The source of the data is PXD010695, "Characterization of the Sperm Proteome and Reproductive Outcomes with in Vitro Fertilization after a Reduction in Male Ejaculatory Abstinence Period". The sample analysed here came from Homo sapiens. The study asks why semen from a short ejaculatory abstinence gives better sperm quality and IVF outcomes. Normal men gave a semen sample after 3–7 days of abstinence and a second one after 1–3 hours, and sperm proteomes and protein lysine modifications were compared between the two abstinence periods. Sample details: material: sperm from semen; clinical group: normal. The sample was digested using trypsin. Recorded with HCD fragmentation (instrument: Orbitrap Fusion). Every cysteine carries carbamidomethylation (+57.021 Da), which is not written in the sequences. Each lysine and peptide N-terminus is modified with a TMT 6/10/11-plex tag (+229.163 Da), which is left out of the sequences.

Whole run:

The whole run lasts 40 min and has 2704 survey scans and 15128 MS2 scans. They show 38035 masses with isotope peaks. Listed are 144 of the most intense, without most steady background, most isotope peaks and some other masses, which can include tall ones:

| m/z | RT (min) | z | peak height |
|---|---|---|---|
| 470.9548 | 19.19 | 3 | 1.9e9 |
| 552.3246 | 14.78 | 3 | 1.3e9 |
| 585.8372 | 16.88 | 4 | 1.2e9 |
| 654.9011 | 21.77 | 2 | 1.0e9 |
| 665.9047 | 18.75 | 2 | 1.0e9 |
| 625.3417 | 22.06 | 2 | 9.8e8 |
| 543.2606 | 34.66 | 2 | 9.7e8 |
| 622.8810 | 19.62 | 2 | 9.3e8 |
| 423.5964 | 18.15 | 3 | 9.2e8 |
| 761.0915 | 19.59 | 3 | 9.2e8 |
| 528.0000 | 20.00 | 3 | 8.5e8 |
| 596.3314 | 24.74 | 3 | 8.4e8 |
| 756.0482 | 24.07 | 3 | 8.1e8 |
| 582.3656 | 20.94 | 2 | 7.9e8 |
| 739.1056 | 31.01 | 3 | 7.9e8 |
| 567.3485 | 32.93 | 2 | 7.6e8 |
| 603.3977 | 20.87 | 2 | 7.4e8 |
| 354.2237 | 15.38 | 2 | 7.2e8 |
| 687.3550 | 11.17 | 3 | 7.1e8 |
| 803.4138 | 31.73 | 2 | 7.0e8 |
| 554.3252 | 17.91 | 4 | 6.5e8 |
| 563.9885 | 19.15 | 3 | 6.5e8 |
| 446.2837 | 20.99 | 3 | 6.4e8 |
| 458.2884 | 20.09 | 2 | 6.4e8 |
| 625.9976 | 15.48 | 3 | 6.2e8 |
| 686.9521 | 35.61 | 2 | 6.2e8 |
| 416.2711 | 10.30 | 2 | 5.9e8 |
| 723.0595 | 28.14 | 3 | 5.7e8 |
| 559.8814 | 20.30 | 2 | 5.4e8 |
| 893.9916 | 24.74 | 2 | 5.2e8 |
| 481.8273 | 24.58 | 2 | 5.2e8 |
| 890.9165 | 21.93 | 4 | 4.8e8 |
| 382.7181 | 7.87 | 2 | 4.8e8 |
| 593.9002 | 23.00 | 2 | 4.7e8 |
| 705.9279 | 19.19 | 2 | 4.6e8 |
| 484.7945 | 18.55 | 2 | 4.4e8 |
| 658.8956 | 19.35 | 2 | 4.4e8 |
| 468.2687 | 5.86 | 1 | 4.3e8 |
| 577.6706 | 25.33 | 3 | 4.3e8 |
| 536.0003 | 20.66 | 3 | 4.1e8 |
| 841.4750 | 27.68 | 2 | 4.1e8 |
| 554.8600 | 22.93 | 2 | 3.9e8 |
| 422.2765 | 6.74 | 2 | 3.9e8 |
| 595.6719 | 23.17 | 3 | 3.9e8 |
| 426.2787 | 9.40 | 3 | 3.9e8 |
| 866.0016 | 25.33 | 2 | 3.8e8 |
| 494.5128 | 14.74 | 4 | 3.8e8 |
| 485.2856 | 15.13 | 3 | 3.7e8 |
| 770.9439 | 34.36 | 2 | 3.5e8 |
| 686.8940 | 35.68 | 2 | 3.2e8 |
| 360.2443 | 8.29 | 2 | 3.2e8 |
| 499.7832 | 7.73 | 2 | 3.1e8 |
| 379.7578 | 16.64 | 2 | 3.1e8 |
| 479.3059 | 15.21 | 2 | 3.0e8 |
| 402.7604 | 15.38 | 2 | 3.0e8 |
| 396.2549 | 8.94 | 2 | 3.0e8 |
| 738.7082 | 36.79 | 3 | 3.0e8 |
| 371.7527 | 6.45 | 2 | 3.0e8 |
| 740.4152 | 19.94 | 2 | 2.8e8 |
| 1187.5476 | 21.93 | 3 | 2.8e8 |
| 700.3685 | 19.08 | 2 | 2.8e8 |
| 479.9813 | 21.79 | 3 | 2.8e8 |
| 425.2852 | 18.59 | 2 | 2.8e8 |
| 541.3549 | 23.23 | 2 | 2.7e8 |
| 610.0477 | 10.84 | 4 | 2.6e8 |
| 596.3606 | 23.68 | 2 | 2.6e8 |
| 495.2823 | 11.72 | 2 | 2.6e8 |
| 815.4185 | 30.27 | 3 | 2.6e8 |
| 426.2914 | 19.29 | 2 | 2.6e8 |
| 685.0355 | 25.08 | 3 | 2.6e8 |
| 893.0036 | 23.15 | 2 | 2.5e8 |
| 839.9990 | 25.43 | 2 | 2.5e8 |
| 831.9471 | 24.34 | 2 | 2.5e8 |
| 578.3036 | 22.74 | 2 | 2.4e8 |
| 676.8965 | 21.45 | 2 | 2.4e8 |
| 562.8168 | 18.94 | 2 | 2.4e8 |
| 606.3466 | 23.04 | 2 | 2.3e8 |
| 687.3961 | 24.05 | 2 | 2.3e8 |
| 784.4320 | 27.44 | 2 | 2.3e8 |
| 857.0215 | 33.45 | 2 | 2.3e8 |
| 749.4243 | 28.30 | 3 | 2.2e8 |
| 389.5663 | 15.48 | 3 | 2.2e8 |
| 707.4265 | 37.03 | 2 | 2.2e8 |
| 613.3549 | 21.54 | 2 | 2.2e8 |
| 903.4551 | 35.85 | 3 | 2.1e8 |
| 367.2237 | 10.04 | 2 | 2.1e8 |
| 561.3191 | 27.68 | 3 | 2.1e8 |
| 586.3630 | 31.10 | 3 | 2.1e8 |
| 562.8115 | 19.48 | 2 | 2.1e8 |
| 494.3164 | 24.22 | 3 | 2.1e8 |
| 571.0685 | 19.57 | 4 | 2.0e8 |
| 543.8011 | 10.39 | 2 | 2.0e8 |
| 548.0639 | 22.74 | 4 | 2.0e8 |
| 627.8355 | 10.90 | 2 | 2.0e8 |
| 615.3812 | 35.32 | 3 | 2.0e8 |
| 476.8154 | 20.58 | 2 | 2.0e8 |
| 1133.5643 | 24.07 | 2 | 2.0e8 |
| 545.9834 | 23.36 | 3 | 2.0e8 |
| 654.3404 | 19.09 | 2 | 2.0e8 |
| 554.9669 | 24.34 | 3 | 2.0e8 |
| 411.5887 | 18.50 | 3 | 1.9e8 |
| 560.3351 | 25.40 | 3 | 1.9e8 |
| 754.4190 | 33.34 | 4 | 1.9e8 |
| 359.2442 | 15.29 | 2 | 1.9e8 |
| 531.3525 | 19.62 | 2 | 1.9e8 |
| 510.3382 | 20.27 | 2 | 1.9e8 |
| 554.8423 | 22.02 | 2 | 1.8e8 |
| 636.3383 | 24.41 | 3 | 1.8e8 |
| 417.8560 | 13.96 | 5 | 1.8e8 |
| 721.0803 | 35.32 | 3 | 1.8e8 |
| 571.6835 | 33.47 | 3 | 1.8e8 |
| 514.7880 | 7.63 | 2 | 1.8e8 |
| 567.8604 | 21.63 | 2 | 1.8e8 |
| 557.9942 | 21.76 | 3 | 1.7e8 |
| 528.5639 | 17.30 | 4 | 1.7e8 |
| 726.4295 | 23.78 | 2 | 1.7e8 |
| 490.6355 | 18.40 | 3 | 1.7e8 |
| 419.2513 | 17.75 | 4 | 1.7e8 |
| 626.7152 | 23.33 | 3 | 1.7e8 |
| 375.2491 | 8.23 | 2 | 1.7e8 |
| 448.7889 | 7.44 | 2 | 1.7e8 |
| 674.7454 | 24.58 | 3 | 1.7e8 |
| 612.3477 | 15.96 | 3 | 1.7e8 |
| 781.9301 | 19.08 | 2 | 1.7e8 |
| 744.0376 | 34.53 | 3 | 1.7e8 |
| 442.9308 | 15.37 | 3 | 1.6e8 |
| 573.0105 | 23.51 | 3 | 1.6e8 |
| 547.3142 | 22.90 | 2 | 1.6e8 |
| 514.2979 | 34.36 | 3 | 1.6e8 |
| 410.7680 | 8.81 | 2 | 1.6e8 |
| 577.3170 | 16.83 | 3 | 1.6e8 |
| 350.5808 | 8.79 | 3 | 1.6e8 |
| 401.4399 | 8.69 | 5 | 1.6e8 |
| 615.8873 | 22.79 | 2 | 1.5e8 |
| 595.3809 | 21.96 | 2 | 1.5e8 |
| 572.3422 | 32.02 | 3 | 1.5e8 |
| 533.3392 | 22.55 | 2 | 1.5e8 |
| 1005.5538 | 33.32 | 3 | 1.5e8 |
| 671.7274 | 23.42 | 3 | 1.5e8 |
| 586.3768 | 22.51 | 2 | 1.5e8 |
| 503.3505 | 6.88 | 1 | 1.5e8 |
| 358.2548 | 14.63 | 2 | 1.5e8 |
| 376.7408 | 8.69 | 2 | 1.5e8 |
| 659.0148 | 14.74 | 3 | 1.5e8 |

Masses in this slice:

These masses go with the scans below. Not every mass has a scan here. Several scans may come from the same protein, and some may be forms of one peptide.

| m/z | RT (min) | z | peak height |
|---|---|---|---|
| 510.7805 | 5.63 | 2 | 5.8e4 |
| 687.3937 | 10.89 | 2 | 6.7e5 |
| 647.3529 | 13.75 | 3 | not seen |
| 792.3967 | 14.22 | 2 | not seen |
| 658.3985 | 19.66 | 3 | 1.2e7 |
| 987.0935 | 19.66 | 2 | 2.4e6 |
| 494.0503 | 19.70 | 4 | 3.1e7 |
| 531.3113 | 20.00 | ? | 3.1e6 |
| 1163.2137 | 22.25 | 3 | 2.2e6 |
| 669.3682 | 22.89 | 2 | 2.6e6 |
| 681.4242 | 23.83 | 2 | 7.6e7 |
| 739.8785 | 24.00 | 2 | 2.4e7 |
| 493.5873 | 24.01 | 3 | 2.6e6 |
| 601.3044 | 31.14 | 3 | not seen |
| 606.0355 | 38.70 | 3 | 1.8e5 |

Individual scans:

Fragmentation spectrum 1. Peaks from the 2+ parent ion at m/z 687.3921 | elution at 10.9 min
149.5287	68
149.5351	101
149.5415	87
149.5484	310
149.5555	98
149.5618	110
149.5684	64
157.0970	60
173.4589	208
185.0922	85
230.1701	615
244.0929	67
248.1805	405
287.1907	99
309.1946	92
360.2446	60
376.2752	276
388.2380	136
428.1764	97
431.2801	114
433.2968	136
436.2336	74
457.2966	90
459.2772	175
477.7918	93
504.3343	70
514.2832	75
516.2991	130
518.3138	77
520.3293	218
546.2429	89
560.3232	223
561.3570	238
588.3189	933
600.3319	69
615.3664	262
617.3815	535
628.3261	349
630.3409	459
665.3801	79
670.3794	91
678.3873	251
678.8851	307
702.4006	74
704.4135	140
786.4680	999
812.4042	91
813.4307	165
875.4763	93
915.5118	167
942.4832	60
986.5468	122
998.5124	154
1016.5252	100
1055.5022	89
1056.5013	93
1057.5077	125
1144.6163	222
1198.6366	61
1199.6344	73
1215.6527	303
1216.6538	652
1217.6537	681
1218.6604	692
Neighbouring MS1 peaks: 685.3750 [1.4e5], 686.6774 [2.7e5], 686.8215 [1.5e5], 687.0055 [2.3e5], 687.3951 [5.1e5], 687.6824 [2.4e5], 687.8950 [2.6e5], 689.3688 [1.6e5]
Labelled peaks: 230.17 -> intact tag | 287.19 -> b1 | 360.24 -> a2 | 376.28 -> y1 | 388.24 -> b2 | 431.28 -> a3 | 459.28 -> b3 | 504.33 -> y2 | 560.32 -> a4 | 561.36 -> y3 | 588.32 -> b4 | 678.39 -> precursor-H2O++ | 678.89 -> precursor-NH3++ | 786.47 -> y5 | 813.43 -> b6 | 915.51 -> y6 | 986.55 -> y7 | 998.51 -> b8
Peptide call: GTAEPQGQK [0.99]
From: Phosphatidylserine lipase ABHD16A (ABHD16A, O95870)

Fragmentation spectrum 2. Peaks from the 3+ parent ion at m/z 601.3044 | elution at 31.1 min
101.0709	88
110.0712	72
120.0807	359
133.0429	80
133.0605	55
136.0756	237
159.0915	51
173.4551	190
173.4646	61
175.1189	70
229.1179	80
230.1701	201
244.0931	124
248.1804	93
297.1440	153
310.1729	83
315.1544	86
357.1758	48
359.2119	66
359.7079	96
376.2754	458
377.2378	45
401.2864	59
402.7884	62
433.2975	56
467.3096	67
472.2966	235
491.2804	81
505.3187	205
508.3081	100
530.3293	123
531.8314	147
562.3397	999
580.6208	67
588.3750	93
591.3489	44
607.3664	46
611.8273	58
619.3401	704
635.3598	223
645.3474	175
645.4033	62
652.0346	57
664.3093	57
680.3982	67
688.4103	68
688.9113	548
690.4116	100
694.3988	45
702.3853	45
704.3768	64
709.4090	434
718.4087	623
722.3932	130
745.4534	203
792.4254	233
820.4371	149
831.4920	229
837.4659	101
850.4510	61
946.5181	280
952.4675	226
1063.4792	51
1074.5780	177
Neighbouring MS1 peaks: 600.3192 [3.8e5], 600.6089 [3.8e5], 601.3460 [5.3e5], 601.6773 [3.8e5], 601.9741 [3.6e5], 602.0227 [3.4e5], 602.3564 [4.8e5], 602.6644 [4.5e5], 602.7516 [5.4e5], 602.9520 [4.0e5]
Labelled peaks: 101.07 -> Q immonium | 120.08 -> F immonium | 133.04 -> C(cam) immonium | 136.08 -> Y immonium | 175.12 -> y1 | 230.17 -> intact tag | 359.21 -> b1 | 401.29 -> y3 | 472.30 -> b2 | 530.33 -> y4 | 607.37 -> a3 | 635.36 -> b3 | 694.40 -> a4 | 704.38 -> b4-H2O | 722.39 -> b4 | 792.43 -> y6 | 850.45 -> b5 | 1063.48 -> y8-NH3
Peptide call: ELYSQCFDELIR [0.99]
From: Axonemal dynein light intermediate polypeptide 1 (DNALI1, O14645)

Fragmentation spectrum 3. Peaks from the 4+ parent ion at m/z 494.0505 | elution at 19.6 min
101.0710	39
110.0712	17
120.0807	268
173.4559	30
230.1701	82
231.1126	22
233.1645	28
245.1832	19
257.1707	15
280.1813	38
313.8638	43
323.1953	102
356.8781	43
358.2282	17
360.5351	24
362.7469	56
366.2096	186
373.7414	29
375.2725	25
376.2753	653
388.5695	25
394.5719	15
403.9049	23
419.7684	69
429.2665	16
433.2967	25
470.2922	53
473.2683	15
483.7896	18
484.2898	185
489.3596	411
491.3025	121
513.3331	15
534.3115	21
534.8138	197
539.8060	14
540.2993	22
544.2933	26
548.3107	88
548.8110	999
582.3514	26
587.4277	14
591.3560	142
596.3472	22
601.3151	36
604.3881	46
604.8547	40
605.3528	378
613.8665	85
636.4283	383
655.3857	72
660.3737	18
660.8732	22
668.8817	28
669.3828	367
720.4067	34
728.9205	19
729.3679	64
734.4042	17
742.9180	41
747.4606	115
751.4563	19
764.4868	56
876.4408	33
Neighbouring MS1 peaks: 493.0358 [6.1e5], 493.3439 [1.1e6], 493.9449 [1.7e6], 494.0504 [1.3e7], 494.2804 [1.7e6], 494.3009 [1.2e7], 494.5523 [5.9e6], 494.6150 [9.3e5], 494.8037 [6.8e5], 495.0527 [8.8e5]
Labelled peaks: 101.07 -> Q immonium | 110.07 -> H immonium | 120.08 -> F immonium | 230.17 -> intact tag | 245.18 -> y2++ | 280.18 -> b3+++ | 323.20 -> b4+++ | 362.75 -> b2++ | 366.21 -> b5+++ | 376.28 -> y1 | 403.90 -> b6+++ | 419.77 -> b3++ | 484.29 -> b4++ | 489.36 -> y2 | 539.81 -> b5-H2O++ | 540.30 -> b5-NH3++ | 548.81 -> b5++ | 587.43 -> b1 | 596.35 -> b6-H2O++ | 605.35 -> b6++ | 636.43 -> y3 | 660.37 -> b7-H2O++ | 660.87 -> b7-NH3++ | 669.38 -> b7++ | 734.40 -> b8-NH3++ | 742.92 -> b8++ | 747.46 -> y4-NH3 | 764.49 -> y4
Peptide call: KHNEEIQFLK [0.99]
From: Axonemal dynein light intermediate polypeptide 1 (DNALI1, O14645)

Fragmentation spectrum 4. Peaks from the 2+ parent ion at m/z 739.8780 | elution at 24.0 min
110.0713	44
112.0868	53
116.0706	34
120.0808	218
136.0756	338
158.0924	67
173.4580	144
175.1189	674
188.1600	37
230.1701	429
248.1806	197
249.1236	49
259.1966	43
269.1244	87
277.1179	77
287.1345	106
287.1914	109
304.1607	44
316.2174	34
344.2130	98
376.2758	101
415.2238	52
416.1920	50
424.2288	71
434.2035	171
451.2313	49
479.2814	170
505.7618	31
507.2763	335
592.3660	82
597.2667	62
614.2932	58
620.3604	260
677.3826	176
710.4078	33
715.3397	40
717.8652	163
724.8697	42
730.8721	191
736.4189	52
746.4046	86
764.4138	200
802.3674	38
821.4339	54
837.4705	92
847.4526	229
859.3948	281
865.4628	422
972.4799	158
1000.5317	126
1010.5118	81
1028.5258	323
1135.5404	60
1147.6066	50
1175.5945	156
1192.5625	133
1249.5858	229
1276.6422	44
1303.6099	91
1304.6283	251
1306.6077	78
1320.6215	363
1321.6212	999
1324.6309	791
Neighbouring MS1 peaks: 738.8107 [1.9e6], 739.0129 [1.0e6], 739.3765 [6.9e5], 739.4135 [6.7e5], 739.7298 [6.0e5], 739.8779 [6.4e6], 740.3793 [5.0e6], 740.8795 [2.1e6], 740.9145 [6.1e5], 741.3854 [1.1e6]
Labelled peaks: 112.09 -> R-NH3 immonium | 120.08 -> F immonium | 136.08 -> Y immonium | 158.09 -> y1-NH3 | 175.12 -> y1 | 230.17 -> intact tag | 249.12 -> internal-FE-CO | 259.20 -> a1 | 277.12 -> internal-FE | 287.13 -> y2-NH3 | 287.19 -> b1 | 304.16 -> y2 | 316.22 -> a2 | 344.21 -> b2 | 434.20 -> y3-NH3 | 451.23 -> y3 | 479.28 -> a3 | 507.28 -> b3 | 592.37 -> a4 | 597.27 -> y4-NH3 | 614.29 -> y4 | 620.36 -> b4 | 677.38 -> b5 | 715.34 -> y5 | 730.87 -> precursor-H2O++ | 736.42 -> a6 | 746.40 -> b6-H2O | 764.41 -> b6 | 802.37 -> y6 | 837.47 -> a7 | 847.45 -> b7-H2O | 859.39 -> y7 | 865.46 -> b7 | 972.48 -> y8 | 1000.53 -> a8 | 1010.51 -> b8-H2O | 1028.53 -> b8 | 1135.54 -> y9 | 1175.59 -> b9 | 1192.56 -> y10 | 1276.64 -> a10 | 1304.63 -> b10
Peptide call: GGYIGSTYFER [0.99]
From: NEDD8-conjugating enzyme Ubc12 (UBE2M, P61081)

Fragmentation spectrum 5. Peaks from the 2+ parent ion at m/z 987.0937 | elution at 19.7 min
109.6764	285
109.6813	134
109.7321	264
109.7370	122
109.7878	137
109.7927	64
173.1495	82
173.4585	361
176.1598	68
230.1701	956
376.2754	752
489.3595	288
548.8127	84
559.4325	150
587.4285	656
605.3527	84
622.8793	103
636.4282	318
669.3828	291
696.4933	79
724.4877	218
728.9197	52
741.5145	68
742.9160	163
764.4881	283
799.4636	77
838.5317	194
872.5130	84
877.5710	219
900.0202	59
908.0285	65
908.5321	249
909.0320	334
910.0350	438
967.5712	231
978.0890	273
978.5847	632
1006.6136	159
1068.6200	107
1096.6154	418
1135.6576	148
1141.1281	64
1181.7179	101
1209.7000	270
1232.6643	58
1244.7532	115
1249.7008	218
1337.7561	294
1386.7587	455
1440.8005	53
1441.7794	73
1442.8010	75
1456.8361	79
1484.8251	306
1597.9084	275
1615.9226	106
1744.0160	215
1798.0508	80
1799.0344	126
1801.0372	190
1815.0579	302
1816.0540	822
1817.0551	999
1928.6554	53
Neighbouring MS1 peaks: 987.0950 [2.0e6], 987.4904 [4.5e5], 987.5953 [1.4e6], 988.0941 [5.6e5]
Same neutral mass as scan 3, at another charge and at about the same time. The peaks in common include that scan's b5++, b6++, b7++, b8++, y1, y2, y3 and y4.
Labelled peaks: 230.17 -> intact tag | 376.28 -> y1 | 489.36 -> y2 | 548.81 -> b5++ | 559.43 -> a1 | 587.43 -> b1 | 605.35 -> b6++ | 636.43 -> y3 | 669.38 -> b7++ | 696.49 -> a2 | 724.49 -> b2 | 742.92 -> b8++ | 764.49 -> y4 | 799.46 -> b9++ | 838.53 -> b3 | 877.57 -> y5 | 967.57 -> b4 | 978.09 -> precursor-H2O++ | 978.58 -> precursor-NH3++ | 1006.61 -> y6 | 1068.62 -> a5 | 1096.62 -> b5 | 1135.66 -> y7 | 1209.70 -> b6 | 1232.66 -> y8-NH3 | 1249.70 -> y8 | 1337.76 -> b7 | 1386.76 -> y9 | 1456.84 -> a8 | 1484.83 -> b8 | 1597.91 -> b9
Peptide call: KHNEEIQFLK [0.99]
From: Axonemal dynein light intermediate polypeptide 1 (DNALI1, O14645)

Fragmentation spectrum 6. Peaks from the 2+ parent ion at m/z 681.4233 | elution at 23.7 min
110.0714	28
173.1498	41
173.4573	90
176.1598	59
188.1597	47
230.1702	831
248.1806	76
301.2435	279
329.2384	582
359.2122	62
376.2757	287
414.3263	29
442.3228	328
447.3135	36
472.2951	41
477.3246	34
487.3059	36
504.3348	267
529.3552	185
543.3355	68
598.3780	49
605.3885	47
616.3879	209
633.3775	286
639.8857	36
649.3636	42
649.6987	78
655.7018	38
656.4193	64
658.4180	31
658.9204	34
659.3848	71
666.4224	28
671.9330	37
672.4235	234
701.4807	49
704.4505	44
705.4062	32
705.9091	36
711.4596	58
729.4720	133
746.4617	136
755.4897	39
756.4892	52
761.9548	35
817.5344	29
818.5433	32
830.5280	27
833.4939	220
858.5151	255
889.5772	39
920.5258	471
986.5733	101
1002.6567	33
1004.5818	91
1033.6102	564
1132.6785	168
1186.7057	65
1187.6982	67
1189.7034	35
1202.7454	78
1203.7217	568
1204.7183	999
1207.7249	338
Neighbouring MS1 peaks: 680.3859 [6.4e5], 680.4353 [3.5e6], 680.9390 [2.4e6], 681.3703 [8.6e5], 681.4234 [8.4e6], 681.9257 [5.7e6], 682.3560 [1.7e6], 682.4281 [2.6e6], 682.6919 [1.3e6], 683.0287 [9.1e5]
Labelled peaks: 230.17 -> intact tag | 301.24 -> a1 | 329.24 -> b1 | 376.28 -> y1 | 414.33 -> a2 | 442.32 -> b2 | 487.31 -> y2-NH3 | 504.33 -> y2 | 529.36 -> b3 | 598.38 -> b4-H2O | 616.39 -> b4 | 633.38 -> y3 | 672.42 -> precursor-H2O++ | 701.48 -> a5 | 711.46 -> b5-H2O | 729.47 -> b5 | 746.46 -> y4 | 833.49 -> y5 | 858.52 -> b6 | 920.53 -> y6 | 986.57 -> b7 | 1033.61 -> y7
Peptide call: VISSIEQK [0.50]; or VLSSIEQK [0.50]
The I/L forms fit the peaks equally well.
From: 14-3-3 protein beta/alpha (YWHAB, P31946) (or a close relative)
Looks chimeric with: ELALVQTK (2+), giving 472.30 -> b2 | 477.32 -> y2 | 543.34 -> b3 | 656.42 -> b4 | 704.45 -> y4 | 755.49 -> b5 | 817.53 -> y5

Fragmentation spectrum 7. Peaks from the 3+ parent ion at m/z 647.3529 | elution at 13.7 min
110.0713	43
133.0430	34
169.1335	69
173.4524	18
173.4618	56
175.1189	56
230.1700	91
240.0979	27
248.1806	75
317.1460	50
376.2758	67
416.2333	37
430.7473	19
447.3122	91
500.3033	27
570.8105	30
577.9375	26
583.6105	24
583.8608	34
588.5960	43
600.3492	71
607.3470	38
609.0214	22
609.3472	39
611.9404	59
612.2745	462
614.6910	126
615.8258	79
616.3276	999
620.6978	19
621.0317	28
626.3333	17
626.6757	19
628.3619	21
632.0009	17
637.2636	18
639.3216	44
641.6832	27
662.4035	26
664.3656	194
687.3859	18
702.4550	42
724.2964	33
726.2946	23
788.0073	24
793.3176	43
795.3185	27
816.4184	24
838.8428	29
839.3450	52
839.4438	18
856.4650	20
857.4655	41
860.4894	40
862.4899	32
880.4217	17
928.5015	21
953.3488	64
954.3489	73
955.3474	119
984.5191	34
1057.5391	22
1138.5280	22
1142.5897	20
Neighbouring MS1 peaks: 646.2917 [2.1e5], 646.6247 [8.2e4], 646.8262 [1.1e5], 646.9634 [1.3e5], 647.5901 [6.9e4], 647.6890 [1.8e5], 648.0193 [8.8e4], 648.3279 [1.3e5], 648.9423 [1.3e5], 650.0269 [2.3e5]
Labelled peaks: 175.12 -> y1 | 230.17 -> intact tag | 500.30 -> b3 | 600.35 -> y6 | 628.36 -> b4 | 641.68 -> precursor-NH3+++ | 856.47 -> y8 | 857.47 -> b6 | 984.52 -> y9
Peptide call: AAQQQTVQQQPLAGSR [0.80]; or LDSPRERSYCAK [0.05]
Another sequence also explains some of the peaks.
From: Mitogen-activated protein kinase kinase kinase 1 (MAP3K1, Q13233), if the peptide is right

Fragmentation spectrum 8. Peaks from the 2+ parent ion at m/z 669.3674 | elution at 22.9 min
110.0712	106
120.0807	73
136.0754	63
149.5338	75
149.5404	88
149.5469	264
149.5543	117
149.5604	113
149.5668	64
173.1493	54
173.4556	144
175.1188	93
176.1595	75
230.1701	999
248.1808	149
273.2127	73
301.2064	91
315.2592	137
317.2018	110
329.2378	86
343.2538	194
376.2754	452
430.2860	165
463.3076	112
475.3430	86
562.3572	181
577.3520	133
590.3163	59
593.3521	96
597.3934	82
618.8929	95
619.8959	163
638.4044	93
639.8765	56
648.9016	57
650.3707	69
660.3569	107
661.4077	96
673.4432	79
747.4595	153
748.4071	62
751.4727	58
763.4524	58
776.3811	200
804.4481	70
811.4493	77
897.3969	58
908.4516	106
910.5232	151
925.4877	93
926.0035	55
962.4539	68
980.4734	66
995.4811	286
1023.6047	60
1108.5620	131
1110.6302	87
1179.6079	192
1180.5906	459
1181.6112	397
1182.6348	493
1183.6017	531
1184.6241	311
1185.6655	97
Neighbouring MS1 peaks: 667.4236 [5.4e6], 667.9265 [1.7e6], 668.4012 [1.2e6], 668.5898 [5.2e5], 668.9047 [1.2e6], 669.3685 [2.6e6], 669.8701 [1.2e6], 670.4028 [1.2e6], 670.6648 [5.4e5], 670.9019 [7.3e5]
Labelled peaks: 230.17 -> intact tag | 315.26 -> a1 | 343.25 -> b1 | 376.28 -> y1 | 430.29 -> b2 | 562.36 -> y2 | 590.32 -> b3 | 660.36 -> precursor-H2O++ | 776.38 -> b5 | 908.45 -> y5 | 962.45 -> b6 | 995.48 -> y6
Peptide call: LSCGEWK [0.99]
From: Threonine synthase-like 1 (THNSL1, Q8IYQ7)

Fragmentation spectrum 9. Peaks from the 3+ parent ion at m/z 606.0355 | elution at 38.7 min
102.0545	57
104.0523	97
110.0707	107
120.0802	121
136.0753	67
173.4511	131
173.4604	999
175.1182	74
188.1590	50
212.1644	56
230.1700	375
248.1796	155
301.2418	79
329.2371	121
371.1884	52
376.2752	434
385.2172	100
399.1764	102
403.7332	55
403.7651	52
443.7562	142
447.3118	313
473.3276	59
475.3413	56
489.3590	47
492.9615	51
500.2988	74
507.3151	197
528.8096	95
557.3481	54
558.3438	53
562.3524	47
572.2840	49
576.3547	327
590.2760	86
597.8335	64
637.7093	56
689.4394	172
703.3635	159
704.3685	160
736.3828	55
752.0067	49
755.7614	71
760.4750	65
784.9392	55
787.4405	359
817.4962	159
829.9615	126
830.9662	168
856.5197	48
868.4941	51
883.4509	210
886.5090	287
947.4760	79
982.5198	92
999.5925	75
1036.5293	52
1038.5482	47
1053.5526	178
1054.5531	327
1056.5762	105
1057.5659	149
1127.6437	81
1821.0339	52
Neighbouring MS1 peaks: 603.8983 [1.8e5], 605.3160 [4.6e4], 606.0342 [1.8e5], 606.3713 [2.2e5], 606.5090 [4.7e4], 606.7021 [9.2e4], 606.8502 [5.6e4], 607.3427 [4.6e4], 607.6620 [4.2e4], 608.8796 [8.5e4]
Labelled peaks: 102.05 -> E immonium | 230.17 -> intact tag | 376.28 -> y1 | 447.31 -> y2 | 557.35 -> b3 | 558.34 -> y3-H2O | 576.35 -> y3 | 689.44 -> y4 | 760.48 -> y5 | 787.44 -> b5 | 817.50 -> y6 | 868.49 -> b6-H2O | 886.51 -> b6 | 999.59 -> b7 | 1127.64 -> b9
Peptide call: N[+0.9840]LVTEVLGALEAK [0.95]
From: Receptor expression-enhancing protein 6 (REEP6, Q96HR9)

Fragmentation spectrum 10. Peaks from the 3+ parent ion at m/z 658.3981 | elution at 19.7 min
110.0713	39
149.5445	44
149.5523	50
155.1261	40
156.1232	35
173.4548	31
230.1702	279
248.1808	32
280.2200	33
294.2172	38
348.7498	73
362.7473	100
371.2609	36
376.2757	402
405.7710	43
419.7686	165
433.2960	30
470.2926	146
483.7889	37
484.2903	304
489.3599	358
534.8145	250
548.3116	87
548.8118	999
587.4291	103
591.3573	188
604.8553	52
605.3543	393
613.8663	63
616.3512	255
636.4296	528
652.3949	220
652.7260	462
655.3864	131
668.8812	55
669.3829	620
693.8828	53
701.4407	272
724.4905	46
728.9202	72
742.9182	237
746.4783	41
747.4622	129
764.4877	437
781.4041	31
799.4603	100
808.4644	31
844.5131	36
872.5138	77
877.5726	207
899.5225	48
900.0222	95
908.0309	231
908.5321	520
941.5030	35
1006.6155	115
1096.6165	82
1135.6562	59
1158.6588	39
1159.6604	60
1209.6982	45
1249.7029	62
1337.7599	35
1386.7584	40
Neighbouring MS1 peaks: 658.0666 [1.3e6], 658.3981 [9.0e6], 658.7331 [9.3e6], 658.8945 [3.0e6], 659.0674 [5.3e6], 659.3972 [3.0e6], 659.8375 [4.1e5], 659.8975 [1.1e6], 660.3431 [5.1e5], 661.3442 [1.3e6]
The same neutral mass as scan 5, at another charge and at about the same time. Shared peaks include that scan's y2, y3, y4, y5, y6, y7, y8 and y9.
Labelled peaks: 110.07 -> H immonium | 230.17 -> intact tag | 294.22 -> b1++ | 362.75 -> b2++ | 376.28 -> y1 | 419.77 -> b3++ | 484.29 -> b4++ | 489.36 -> y2 | 548.81 -> b5++ | 587.43 -> b1 | 605.35 -> b6++ | 616.35 -> y8-H2O++ | 636.43 -> y3 | 652.39 -> precursor-H2O+++ | 652.73 -> precursor-NH3+++ | 669.38 -> b7++ | 693.88 -> y9++ | 724.49 -> b2 | 742.92 -> b8++ | 746.48 -> y4-H2O | 747.46 -> y4-NH3 | 764.49 -> y4 | 799.46 -> b9++ | 877.57 -> y5 | 1006.62 -> y6 | 1096.62 -> b5 | 1135.66 -> y7 | 1209.70 -> b6 | 1249.70 -> y8 | 1337.76 -> b7 | 1386.76 -> y9
Peptide call: KHNEEIQFLK [0.99]
From: Axonemal dynein light intermediate polypeptide 1 (DNALI1, O14645)

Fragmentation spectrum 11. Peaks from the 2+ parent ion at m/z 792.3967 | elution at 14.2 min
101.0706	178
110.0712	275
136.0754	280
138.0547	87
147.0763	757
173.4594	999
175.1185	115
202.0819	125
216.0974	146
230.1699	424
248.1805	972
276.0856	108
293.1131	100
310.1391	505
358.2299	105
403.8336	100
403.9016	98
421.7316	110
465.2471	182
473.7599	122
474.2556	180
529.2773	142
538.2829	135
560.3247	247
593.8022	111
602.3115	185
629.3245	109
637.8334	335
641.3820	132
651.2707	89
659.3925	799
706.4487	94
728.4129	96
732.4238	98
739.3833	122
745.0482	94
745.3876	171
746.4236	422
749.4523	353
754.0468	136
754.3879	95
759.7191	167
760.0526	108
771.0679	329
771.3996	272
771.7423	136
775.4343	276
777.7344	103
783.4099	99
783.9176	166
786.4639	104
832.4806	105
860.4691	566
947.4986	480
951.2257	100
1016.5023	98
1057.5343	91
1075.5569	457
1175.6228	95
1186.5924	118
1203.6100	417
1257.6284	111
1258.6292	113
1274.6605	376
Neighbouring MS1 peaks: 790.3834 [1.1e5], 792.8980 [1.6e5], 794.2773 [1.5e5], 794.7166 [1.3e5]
Labelled peaks: 101.07 -> Q immonium | 136.08 -> Y immonium | 147.08 -> y1 | 202.08 -> internal-SN | 216.10 -> internal-SQ | 230.17 -> intact tag | 293.11 -> y2-NH3 | 310.14 -> y2 | 358.23 -> b1 | 560.32 -> b3 | 641.38 -> b4-H2O | 659.39 -> b4 | 728.41 -> b5-H2O | 746.42 -> b5 | 860.47 -> b6 | 947.50 -> b7 | 1075.56 -> b8 | 1175.62 -> a9 | 1186.59 -> b9-NH3 | 1203.61 -> b9 | 1257.63 -> b10-NH3 | 1258.63 -> b10-NH3 isotope | 1274.66 -> b10
Peptide call: QTTVSNSQQAYQ [0.99]
From: 14-3-3 protein beta/alpha (YWHAB, P31946)

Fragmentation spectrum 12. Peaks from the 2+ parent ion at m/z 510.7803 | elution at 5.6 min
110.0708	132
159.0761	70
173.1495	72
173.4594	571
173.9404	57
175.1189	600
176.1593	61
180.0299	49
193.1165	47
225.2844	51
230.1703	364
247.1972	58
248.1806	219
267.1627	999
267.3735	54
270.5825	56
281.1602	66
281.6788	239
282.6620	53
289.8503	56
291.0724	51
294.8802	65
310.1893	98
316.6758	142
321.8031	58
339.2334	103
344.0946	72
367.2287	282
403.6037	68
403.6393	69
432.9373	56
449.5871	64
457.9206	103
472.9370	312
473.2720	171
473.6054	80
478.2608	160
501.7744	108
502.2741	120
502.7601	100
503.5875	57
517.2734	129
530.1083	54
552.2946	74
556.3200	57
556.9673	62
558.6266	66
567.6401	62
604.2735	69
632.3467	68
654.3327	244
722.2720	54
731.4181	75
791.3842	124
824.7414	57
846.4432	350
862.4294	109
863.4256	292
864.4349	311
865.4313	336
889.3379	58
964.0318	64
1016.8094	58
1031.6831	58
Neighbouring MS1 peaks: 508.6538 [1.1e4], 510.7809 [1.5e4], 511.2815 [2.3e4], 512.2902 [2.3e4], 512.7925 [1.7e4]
Labelled peaks: 110.07 -> H immonium | 175.12 -> y1 | 230.17 -> intact tag | 316.68 -> b4++ | 339.23 -> a1 | 367.23 -> b1 | 501.77 -> precursor-H2O++ | 502.27 -> precursor-H2O++ isotope | 517.27 -> y5 | 632.35 -> b4 | 654.33 -> y6 | 731.42 -> b5 | 846.44 -> b6
Peptide call: HHGAVDR [0.90]
From: Receptor expression-enhancing protein 6 (REEP6, Q96HR9)

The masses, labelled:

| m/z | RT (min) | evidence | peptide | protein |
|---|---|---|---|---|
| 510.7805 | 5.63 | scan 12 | HHGAVDR | REEP6 |
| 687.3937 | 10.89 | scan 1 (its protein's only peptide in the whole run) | GTAEPQGQK | ABHD16A (rests on one peptide) |
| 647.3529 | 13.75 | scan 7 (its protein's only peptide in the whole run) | AAQQQTVQQQPLAGSR (uncertain) | MAP3K1, if the peptide is right (rests on one peptide) |
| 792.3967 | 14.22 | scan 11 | QTTVSNSQQAYQ | YWHAB |
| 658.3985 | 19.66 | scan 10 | KHNEEIQFLK | DNALI1 |
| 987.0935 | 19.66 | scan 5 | KHNEEIQFLK | DNALI1 |
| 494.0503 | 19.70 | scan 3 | KHNEEIQFLK | DNALI1 |
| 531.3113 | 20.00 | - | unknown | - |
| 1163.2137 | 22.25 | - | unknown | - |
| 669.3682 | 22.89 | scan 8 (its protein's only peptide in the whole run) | LSCGEWK | THNSL1 (rests on one peptide) |
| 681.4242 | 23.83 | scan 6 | VISSIEQK (I or L uncertain) | YWHAB (or a close relative) |
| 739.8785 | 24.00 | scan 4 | GGYIGSTYFER | UBE2M |
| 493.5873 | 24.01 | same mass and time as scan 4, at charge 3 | GGYIGSTYFER | UBE2M |
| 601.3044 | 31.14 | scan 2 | ELYSQCFDELIR | DNALI1 |
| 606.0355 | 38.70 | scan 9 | N[+0.9840]LVTEVLGALEAK | REEP6 |

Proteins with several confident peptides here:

- Scans 2, 3, 5 and 10: 2 peptides of Axonemal dynein light intermediate polypeptide 1 (DNALI1, O14645). These scans cover residues 126-137 and 231-240 of its 258 residues.
- Scans 6 and 11: 2 peptides of 14-3-3 protein beta/alpha (YWHAB, P31946). These scans cover residues 63-70 and 141-152 of its 246 residues. 1 of the peptides could also come from a close relative.
- Scans 9 and 12: 2 peptides of Receptor expression-enhancing protein 6 (REEP6, Q96HR9). These scans cover residues 16-28 and 147-153 of its 211 residues.